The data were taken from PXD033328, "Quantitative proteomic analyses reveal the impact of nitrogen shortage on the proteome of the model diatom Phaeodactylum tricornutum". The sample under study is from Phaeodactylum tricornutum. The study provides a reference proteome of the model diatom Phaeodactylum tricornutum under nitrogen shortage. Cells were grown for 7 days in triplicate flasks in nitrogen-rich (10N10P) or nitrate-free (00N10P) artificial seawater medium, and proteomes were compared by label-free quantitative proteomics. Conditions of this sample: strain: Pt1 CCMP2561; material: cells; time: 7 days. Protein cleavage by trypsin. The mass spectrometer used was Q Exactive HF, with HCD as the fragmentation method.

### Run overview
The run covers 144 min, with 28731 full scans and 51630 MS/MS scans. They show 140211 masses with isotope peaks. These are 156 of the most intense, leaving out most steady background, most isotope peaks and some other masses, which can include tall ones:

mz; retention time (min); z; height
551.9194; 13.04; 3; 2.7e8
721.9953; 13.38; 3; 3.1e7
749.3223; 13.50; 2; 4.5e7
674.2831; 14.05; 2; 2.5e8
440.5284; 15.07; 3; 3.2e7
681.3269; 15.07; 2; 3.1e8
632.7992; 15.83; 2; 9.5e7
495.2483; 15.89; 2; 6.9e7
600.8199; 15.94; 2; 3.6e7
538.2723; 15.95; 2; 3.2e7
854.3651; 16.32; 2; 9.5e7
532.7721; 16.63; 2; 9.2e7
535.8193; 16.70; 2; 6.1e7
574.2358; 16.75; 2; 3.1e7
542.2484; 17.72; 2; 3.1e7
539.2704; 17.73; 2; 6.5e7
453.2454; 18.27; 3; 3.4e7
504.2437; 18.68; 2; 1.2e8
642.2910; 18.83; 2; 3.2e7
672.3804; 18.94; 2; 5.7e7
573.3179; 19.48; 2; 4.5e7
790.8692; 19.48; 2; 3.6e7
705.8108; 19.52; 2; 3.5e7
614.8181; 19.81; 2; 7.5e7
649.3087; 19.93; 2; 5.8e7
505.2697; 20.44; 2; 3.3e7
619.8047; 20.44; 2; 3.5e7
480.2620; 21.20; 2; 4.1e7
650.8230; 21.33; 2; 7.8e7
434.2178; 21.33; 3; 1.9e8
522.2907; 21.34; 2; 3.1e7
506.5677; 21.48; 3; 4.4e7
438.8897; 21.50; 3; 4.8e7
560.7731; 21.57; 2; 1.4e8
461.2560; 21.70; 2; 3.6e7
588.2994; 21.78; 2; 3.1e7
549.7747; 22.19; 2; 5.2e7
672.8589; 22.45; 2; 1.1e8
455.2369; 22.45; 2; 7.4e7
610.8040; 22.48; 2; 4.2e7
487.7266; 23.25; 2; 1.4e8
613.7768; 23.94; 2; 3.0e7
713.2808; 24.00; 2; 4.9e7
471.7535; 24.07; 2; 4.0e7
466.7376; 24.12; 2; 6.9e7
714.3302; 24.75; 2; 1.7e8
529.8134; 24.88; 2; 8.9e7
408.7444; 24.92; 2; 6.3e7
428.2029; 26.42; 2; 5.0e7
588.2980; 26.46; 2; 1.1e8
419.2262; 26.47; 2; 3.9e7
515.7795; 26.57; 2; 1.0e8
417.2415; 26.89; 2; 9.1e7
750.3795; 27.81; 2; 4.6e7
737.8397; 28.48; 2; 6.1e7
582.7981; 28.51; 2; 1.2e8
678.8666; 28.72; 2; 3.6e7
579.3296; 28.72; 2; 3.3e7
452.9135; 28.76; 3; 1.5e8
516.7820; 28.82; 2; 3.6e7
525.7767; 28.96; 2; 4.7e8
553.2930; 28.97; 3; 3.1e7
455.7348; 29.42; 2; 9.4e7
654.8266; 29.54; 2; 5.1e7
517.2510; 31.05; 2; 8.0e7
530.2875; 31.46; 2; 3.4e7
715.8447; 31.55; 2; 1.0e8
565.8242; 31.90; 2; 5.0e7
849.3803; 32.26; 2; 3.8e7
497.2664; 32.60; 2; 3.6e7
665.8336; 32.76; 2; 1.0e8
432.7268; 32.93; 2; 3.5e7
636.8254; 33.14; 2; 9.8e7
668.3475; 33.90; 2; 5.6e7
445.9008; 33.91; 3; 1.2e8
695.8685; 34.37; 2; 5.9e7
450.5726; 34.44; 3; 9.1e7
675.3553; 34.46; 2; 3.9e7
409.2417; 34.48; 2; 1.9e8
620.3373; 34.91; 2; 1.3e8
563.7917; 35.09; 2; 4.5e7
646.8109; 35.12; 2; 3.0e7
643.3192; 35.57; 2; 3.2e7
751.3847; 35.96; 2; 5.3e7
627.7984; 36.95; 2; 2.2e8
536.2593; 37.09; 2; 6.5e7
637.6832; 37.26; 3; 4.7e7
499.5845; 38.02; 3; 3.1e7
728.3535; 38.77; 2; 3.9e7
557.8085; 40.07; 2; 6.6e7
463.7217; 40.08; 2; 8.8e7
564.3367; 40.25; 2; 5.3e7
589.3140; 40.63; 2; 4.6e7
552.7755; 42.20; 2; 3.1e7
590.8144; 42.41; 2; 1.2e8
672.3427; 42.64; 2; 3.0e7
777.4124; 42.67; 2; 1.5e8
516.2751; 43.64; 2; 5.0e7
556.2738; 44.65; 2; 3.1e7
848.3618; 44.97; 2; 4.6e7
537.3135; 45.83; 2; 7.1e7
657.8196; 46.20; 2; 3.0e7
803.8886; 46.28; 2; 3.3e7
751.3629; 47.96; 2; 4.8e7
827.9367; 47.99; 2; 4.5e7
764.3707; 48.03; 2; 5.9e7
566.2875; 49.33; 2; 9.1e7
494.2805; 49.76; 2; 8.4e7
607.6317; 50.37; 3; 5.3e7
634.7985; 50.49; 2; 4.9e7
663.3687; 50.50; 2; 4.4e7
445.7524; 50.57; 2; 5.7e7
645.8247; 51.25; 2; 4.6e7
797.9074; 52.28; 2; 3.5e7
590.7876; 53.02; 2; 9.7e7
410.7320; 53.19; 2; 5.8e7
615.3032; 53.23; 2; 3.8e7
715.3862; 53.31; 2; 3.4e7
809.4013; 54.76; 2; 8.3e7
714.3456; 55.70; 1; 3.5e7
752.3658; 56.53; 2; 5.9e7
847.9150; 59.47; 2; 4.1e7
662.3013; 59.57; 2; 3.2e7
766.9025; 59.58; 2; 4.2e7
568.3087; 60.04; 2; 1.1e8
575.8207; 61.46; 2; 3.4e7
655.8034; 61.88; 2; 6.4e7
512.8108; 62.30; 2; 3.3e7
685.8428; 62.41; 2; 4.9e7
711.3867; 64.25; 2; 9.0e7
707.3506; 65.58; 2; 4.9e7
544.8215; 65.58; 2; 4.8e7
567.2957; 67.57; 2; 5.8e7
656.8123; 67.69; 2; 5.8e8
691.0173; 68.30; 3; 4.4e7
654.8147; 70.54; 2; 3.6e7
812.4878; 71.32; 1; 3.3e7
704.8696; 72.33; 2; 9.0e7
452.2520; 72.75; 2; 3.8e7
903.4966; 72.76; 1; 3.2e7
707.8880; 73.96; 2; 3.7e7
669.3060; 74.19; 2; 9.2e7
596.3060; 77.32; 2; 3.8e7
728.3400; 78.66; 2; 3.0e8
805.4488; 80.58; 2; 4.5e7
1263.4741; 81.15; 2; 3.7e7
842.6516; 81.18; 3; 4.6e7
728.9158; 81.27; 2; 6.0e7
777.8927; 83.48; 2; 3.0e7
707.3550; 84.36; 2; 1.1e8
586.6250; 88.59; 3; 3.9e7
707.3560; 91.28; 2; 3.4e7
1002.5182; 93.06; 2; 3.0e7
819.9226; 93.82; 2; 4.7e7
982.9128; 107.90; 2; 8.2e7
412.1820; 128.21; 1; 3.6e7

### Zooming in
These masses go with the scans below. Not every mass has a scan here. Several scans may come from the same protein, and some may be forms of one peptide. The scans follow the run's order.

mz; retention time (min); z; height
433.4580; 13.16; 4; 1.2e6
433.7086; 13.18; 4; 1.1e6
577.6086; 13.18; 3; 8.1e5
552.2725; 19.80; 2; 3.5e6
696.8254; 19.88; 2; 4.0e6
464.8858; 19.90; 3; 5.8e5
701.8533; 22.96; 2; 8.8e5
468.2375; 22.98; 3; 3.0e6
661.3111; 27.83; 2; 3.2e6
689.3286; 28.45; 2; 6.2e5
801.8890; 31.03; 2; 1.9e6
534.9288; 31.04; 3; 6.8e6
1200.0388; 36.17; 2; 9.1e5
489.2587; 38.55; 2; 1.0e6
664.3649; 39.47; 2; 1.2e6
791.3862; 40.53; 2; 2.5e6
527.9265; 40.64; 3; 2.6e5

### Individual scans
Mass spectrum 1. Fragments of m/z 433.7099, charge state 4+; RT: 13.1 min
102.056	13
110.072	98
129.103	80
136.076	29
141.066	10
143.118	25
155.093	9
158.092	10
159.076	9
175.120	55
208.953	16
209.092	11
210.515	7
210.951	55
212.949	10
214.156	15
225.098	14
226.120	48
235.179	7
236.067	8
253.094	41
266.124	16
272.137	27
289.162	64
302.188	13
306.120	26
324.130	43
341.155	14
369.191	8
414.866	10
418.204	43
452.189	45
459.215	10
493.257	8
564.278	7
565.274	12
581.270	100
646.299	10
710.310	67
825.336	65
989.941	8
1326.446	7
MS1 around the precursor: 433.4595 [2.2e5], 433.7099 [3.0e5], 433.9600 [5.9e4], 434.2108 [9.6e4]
Rank 1: VADHQINKDEYENR picked at isotope +1 (prob. 90%)
Protein: RanBD1 domain-containing protein (PHATRDRAFT_49127, B7G9K6)
Peak identities:
Imm-E 102.06
Imm-H 110.07
Imm-Y 136.08
a2 143.12
y1-NH3 158.09
y1 175.12
int. DH-CO 225.10
int. DH 253.09
int. HQ 266.12
y2-NH3 272.14
y2 289.16
int. ADH 324.13
y3 418.20
int. ADHQ 452.19
y4 581.27
y10-NH3(2+) 646.30
y5 710.31
y6 825.34

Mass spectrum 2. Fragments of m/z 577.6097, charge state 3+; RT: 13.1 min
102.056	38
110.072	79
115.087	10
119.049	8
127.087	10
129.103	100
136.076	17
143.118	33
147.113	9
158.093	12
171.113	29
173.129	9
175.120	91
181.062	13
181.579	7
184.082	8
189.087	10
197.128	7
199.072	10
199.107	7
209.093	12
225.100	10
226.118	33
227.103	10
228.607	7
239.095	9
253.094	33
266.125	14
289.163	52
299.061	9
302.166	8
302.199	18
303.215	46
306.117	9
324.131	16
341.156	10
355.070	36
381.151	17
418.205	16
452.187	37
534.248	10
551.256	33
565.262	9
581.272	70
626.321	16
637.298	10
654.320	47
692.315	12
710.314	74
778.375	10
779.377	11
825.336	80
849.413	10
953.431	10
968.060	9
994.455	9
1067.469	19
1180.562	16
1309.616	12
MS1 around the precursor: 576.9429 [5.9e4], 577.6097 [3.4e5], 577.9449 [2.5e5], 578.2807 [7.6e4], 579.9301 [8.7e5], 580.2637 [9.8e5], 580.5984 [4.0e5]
Rank 1: VADHQINKDEYENR (prob. 99%)
Protein: RanBD1 domain-containing protein (PHATRDRAFT_49127, B7G9K6)
Peak identities:
Imm-E 102.06
Imm-H 110.07
Imm-Y 136.08
a2 143.12
y1-NH3 158.09
b2 171.11
y1 175.12
int. DH-CO 225.10
int. DH 253.09
int. HQ 266.13
y2 289.16
int. ADH 324.13
int. DHQ 381.15
y3 418.21
int. ADHQ 452.19
y8(2+) 534.25
b5 551.26
y4 581.27
y5 710.31
b7 778.38
y6 825.34
y7 953.43
y8 1067.47
y9 1180.56

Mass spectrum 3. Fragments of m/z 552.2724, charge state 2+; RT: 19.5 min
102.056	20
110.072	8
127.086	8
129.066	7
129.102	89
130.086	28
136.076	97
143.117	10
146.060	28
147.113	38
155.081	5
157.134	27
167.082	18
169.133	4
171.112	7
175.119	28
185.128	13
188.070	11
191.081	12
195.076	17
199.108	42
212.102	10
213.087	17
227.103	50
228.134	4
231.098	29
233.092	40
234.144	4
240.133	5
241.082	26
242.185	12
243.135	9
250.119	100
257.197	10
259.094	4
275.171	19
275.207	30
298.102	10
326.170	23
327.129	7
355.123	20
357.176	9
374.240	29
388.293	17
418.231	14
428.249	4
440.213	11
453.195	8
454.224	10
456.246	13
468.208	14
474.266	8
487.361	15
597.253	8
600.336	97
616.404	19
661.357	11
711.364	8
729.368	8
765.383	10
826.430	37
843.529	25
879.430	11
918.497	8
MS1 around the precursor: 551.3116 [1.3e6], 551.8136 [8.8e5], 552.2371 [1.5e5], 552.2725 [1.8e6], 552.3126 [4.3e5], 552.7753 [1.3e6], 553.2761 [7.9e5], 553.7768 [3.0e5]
Rank 1: NYPEPEVGAK (prob. 99%)
Protein: Uncharacterized protein (PHATRDRAFT_37959, B7G4J1)
Peak identities:
Imm-E 102.06
y1-H2O 129.10
y1-NH3 130.09
Imm-Y 136.08
y1 147.11
int. VGA 228.13
a2 250.12
y3 275.17
int. PEV 326.17
int. EVGA 357.18
y4 374.24
int. PEPE 453.20
y6 600.34
y7-H2O 711.36
y8 826.43

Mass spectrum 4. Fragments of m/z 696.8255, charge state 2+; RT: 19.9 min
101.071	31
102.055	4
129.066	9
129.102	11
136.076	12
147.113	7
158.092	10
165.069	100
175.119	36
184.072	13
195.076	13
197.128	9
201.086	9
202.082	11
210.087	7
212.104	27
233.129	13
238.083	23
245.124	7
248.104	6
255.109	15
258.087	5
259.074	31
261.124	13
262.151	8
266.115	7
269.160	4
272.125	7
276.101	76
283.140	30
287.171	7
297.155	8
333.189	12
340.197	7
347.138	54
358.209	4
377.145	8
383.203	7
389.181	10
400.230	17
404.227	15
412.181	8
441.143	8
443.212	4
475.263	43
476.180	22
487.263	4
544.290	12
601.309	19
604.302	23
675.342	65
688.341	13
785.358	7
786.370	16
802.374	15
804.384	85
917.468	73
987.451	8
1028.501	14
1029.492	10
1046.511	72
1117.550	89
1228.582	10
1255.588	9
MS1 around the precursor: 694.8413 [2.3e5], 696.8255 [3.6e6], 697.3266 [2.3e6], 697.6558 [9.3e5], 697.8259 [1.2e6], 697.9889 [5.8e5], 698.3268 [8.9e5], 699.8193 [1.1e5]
Rank 1: M(ox)QAEIEAEAAASR (prob. 99%)
Protein: Uncharacterized protein (PHATRDRAFT_37959, B7G4J1)
Peak identities:
Imm-Q 101.07
Imm-E 102.06
y1-NH3 158.09
y1 175.12
int. AE 201.09
b2-CH4SO 212.10
y2-NH3 245.12
a2 248.10
b2-NH3 259.07
y2 262.15
int. AEA 272.13
b2 276.10
b3-CH4SO 283.14
y3 333.19
b3 347.14
y4 404.23
b4-CH4SO 412.18
int. AEIE 443.21
y5 475.26
b4 476.18
y6 604.30
y7 675.34
y8-H2O 786.37
y8 804.38
y9 917.47
y10-H2O 1028.50
y10-NH3 1029.49
y10 1046.51
y11 1117.55
y12-NH3 1228.58

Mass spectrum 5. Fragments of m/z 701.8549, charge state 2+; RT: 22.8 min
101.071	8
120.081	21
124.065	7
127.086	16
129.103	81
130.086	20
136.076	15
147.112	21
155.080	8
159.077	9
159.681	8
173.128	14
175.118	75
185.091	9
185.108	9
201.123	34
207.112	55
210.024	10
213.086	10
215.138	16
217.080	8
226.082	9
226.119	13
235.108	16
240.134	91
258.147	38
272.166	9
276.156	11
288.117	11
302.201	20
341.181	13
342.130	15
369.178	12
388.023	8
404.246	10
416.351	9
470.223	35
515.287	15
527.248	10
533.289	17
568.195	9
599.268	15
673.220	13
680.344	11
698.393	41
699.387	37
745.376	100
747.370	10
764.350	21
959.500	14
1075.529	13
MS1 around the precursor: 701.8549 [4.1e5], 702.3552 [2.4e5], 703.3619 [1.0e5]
Rank 1: GSLADTIPDEKEK (prob. 99%)
Protein: RanBD1 domain-containing protein (PHATRDRAFT_49127, B7G9K6)
Peak identities:
y1-H2O 129.10
y1-NH3 130.09
y1 147.11
b3-H2O 240.13
b3 258.15
y2 276.16
int. ADT 288.12
int. PDE 342.13
y3 404.25
int. PDEK 470.22
y4-H2O 515.29
b6-H2O 527.25
y4 533.29
int. PDEKE 599.27
y6 745.38
y8 959.50

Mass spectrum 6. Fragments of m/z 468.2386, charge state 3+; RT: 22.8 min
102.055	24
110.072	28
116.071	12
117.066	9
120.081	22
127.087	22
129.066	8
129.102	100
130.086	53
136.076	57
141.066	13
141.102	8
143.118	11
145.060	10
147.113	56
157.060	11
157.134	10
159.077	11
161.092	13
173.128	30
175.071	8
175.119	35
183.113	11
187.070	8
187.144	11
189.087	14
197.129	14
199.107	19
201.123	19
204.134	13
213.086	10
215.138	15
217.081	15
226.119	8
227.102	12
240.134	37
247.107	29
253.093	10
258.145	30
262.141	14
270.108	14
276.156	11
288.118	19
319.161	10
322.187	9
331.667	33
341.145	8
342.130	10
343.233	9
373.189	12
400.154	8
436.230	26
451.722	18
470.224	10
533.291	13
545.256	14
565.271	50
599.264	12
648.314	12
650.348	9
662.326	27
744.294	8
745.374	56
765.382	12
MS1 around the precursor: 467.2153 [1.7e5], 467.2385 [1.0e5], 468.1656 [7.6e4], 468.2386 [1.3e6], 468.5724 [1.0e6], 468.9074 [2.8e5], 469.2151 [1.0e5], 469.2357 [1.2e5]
Same neutral mass as scan 5, at another charge and at about the same time. The peaks in common include that scan's b3, y1, y2, y4 and y6.
Rank 1: GSLADTIPDEKEK (prob. 99%)
Protein: RanBD1 domain-containing protein (PHATRDRAFT_49127, B7G9K6)
Peak identities:
Imm-E 102.06
a2 117.07
y1-H2O 129.10
y1-NH3 130.09
b2 145.06
y1 147.11
b3-H2O 240.13
b3 258.15
int. ADT-H2O 270.11
y2 276.16
int. ADT 288.12
int. PDE 342.13
y6(2+) 373.19
int. PDEK 470.22
y4 533.29
b6 545.26
int. PDEKE 599.26
y5 648.31
y6 745.37

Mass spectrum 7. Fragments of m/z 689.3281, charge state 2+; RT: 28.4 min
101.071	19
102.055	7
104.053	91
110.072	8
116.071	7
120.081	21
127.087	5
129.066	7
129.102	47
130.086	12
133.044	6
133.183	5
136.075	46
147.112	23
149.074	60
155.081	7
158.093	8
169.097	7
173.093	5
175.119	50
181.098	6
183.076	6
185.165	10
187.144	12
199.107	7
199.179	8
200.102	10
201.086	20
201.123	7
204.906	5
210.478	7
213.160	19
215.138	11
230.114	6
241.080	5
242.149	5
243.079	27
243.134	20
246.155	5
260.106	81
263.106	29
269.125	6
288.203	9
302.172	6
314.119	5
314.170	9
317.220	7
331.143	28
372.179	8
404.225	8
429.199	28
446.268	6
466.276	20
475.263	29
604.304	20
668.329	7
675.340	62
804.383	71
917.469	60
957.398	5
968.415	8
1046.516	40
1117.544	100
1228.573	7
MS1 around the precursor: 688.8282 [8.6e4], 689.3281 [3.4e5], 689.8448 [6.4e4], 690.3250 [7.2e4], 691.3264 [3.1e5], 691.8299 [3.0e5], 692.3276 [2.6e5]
Rank 1: MQAEIEAEAAASR picked at isotope +1 (prob. 99%)
Protein: Uncharacterized protein (PHATRDRAFT_37959, B7G4J1)
Peak identities:
Imm-Q 101.07
Imm-E 102.06
Imm-M 104.05
y1-NH3 158.09
int. AE-CO 173.09
y1 175.12
int. AE-H2O 183.08
int. QA 200.10
int. AE 201.09
int. EI-CO 215.14
int. AAS 230.11
b2-NH3 243.08
int. EI 243.13
b2 260.11
b3-NH3 314.12
int. AEI 314.17
b3 331.14
int. EIE 372.18
y4 404.23
y5 475.26
y6 604.30
y7 675.34
y8 804.38
y9 917.47
y10 1046.52
y11 1117.54
y12-NH3 1228.57

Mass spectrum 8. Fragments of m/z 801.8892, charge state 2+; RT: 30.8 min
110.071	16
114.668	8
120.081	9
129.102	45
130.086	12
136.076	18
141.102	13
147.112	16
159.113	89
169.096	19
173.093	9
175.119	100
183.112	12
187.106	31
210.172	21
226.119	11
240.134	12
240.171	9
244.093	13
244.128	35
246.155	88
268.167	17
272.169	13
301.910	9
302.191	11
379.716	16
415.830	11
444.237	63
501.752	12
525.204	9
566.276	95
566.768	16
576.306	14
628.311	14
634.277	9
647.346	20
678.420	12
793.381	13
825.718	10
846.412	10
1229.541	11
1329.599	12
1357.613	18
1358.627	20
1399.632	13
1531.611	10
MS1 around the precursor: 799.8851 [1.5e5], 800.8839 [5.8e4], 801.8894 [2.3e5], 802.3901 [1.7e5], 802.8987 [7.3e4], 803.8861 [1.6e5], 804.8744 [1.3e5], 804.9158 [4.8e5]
Rank 1: SVGLDEDEIRNEAR (prob. 99%)
Protein: Uncharacterized protein (PHATRDRAFT_37959, B7G4J1)
Peak identities:
a2 159.11
b2-H2O 169.10
y1 175.12
b2 187.11
b3-H2O 226.12
int. NE 244.09
b3 244.13
y2 246.16
y7(2+) 444.24
y8(2+) 501.75
y9(2+) 566.28
y5-NH3 628.31
parent-NH3(2+) 793.38
y10-NH3 1229.54
b12 1357.61
b12 isotope 1358.63
y12-NH3 1399.63

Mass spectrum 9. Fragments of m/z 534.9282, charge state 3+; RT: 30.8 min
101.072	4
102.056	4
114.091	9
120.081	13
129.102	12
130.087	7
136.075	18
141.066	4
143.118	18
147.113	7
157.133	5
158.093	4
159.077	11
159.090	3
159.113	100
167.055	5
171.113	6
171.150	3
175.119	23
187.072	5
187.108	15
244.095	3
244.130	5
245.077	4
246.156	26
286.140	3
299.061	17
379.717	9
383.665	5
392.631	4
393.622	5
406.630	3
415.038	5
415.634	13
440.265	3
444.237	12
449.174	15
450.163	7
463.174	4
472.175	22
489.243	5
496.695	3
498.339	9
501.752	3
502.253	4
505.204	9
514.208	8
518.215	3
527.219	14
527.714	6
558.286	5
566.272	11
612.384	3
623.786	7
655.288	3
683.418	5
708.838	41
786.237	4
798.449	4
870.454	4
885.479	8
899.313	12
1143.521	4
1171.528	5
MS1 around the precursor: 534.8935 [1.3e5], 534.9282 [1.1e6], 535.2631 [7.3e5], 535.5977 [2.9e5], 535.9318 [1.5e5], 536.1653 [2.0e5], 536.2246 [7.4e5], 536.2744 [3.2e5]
The same neutral mass as scan 8, at another charge and at about the same time. Shared peaks include that scan's b2, b3, y1, y2, y7(2+), y8(2+) and y9(2+).
Rank 1: SVGLDEDEIRNEAR (prob. 99%)
Protein: Uncharacterized protein (PHATRDRAFT_37959, B7G4J1)
Peak identities:
Imm-E 102.06
int. GL-CO 143.12
y1-NH3 158.09
a2 159.11
int. GL 171.11
y1 175.12
b2 187.11
int. NE 244.10
b3 244.13
int. DE 245.08
y2 246.16
int. GLD 286.14
y6(2+) 379.72
y7(2+) 444.24
y4 489.24
y8(2+) 501.75
y8(2+) isotope 502.25
y9(2+) 566.27
y10(2+) 623.79
y12(2+) 708.84

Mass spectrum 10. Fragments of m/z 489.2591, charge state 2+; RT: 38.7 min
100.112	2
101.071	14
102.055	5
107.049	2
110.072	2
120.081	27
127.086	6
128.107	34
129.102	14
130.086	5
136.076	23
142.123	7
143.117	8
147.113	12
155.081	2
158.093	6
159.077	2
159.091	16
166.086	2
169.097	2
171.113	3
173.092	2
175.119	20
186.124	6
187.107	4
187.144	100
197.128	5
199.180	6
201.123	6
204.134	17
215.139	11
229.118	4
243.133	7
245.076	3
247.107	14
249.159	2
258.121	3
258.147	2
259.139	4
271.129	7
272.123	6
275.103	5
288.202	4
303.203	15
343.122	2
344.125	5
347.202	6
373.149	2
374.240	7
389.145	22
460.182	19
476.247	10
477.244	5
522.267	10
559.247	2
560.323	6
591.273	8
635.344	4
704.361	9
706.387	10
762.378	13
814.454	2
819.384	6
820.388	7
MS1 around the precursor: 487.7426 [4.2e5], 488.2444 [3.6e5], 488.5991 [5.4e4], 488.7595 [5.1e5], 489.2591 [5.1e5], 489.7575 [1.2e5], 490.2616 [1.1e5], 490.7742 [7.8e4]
Rank 1: TISDWAVGK picked at isotope +1 (prob. 99%)
Protein: Uncharacterized protein (PHATRDRAFT_37959, B7G4J1)
Peak identities:
y1-H2O 129.10
y1-NH3 130.09
y1 147.11
Imm-W 159.09
y2-H2O 186.12
y2-NH3 187.11
a2 187.14
b2-H2O 197.13
y2 204.13
b2 215.14
y3 303.20
int. DWA 373.15
y4 374.24
int. SDW 389.15
int. SDWA 460.18
y5 560.32
y7 762.38

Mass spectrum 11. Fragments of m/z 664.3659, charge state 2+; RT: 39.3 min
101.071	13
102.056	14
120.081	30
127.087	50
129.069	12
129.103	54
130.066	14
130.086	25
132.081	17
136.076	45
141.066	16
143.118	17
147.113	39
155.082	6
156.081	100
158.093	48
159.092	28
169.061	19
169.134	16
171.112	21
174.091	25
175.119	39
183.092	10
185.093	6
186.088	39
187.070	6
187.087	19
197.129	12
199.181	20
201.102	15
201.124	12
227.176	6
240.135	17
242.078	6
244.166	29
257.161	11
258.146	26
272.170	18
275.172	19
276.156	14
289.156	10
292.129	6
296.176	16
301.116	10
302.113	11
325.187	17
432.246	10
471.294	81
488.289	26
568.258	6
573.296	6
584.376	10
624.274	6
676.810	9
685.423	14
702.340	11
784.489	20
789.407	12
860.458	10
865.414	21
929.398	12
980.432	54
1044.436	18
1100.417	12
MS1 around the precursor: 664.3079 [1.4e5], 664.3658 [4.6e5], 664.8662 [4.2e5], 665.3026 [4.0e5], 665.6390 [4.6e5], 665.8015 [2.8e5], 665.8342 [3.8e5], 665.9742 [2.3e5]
Rank 1: NADGSVVTLPVQK (prob. 99%)
Protein: RanBD1 domain-containing protein (PHATRDRAFT_49127, B7G9K6)
Peak identities:
Imm-Q 101.07
y1-H2O 129.10
y1-NH3 130.09
y1 147.11
a2 158.09
b2-NH3 169.06
b2 186.09
y2-H2O 257.16
y2-NH3 258.15
y2 275.17
b3 301.12
int. PVQ 325.19
y4 471.29
y5 584.38
y6 685.42
y7 784.49

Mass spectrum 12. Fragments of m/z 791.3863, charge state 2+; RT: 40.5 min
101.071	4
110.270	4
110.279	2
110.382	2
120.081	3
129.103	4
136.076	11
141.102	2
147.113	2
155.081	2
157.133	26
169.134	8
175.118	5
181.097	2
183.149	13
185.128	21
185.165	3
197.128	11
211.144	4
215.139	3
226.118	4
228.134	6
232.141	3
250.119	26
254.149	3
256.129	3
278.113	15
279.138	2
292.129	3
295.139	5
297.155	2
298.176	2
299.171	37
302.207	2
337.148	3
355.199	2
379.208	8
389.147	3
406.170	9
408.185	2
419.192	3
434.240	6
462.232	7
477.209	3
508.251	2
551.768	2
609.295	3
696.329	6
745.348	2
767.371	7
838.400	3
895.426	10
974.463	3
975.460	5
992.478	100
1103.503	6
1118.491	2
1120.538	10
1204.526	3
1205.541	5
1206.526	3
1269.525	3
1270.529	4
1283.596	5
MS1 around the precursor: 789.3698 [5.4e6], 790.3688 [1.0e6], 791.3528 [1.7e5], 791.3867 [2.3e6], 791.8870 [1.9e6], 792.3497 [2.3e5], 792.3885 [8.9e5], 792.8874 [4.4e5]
Rank 1: AINYQPGAASTEFGR (prob. 99%)
Protein: Uncharacterized protein (PHATRDRAFT_37959, B7G4J1)
Peak identities:
Imm-Q 101.07
Imm-F 120.08
Imm-Y 136.08
int. PG 155.08
a2 157.13
y1 175.12
b2 185.13
int. QP 226.12
int. IN 228.13
y2 232.14
int. NY-CO 250.12
int. NY 278.11
int. YQ 292.13
int. PGAA 297.16
b3 299.17
y3 379.21
int. NYQ 406.17
a4 434.24
b4 462.23
y4 508.25
y11-H2O(2+) 551.77
y5 609.30
y6 696.33
y7 767.37
y8 838.40
y9 895.43
y10-H2O 974.46
y10-NH3 975.46
y10 992.48
y11-NH3 1103.50
y11 1120.54
y12 1283.60

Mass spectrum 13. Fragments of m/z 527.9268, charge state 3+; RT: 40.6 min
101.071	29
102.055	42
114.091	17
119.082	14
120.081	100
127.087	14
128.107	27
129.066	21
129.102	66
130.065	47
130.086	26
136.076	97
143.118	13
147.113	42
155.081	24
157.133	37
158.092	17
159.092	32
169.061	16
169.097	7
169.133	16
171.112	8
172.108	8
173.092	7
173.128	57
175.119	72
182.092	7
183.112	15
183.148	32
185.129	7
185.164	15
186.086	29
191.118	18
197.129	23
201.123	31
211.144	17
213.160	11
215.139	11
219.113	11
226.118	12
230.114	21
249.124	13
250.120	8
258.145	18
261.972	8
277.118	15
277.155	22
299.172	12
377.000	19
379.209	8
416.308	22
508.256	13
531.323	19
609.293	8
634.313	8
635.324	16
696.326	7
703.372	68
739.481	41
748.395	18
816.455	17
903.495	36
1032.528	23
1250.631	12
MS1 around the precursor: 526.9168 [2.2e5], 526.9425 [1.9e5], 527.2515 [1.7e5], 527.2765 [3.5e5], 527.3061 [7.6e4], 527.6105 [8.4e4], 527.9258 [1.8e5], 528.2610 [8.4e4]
The same neutral mass as scan 12, in a different charge state and at about the same time. Shared peaks include that scan's b2, b3, y1, y3, y4, y5 and y6.
Rank 1: AINYQPGAASTEFGR (prob. 99%)
Protein: Uncharacterized protein (PHATRDRAFT_37959, B7G4J1)
Peak identities:
Imm-Q 101.07
Imm-E 102.06
Imm-F 120.08
Imm-Y 136.08
a2 157.13
y1-NH3 158.09
y1 175.12
b2 185.13
int. PGA 226.12
int. AAS 230.11
b3 299.17
y3 379.21
y4 508.26
y5 609.29
y6 696.33

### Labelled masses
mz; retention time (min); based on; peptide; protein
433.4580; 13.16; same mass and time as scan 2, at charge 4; VADHQINKDEYENR; RanBD1 domain-containing protein (B7G9K6)
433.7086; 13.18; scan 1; VADHQINKDEYENR picked at isotope +1; RanBD1 domain-containing protein (B7G9K6)
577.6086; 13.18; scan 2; VADHQINKDEYENR; RanBD1 domain-containing protein (B7G9K6)
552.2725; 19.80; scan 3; NYPEPEVGAK; Uncharacterized protein (B7G4J1)
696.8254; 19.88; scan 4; M(ox)QAEIEAEAAASR; Uncharacterized protein (B7G4J1)
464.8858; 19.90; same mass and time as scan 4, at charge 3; M(ox)QAEIEAEAAASR; Uncharacterized protein (B7G4J1)
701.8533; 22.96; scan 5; GSLADTIPDEKEK; RanBD1 domain-containing protein (B7G9K6)
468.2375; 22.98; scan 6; GSLADTIPDEKEK; RanBD1 domain-containing protein (B7G9K6)
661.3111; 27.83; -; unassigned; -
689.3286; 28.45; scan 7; MQAEIEAEAAASR picked at isotope +1; Uncharacterized protein (B7G4J1)
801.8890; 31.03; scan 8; SVGLDEDEIRNEAR; Uncharacterized protein (B7G4J1)
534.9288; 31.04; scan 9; SVGLDEDEIRNEAR; Uncharacterized protein (B7G4J1)
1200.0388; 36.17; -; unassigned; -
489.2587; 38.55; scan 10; TISDWAVGK picked at isotope +1; Uncharacterized protein (B7G4J1)
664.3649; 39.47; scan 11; NADGSVVTLPVQK; RanBD1 domain-containing protein (B7G9K6)
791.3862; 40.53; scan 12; AINYQPGAASTEFGR; Uncharacterized protein (B7G4J1)
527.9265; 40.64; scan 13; AINYQPGAASTEFGR; Uncharacterized protein (B7G4J1)

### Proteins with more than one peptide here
- Scans 1, 2, 5, 6 and 11: 3 peptides of RanBD1 domain-containing protein (PHATRDRAFT_49127, B7G9K6). These scans cover residues 7-20, 59-71 and 497-509 of its 513 residues.
- Scans 3, 4, 7, 8, 9, 10, 12 and 13: 5 peptides of Uncharacterized protein (PHATRDRAFT_37959, B7G4J1). These scans cover residues 41-55, 127-136, 144-166 and 294-306 of its 311 residues.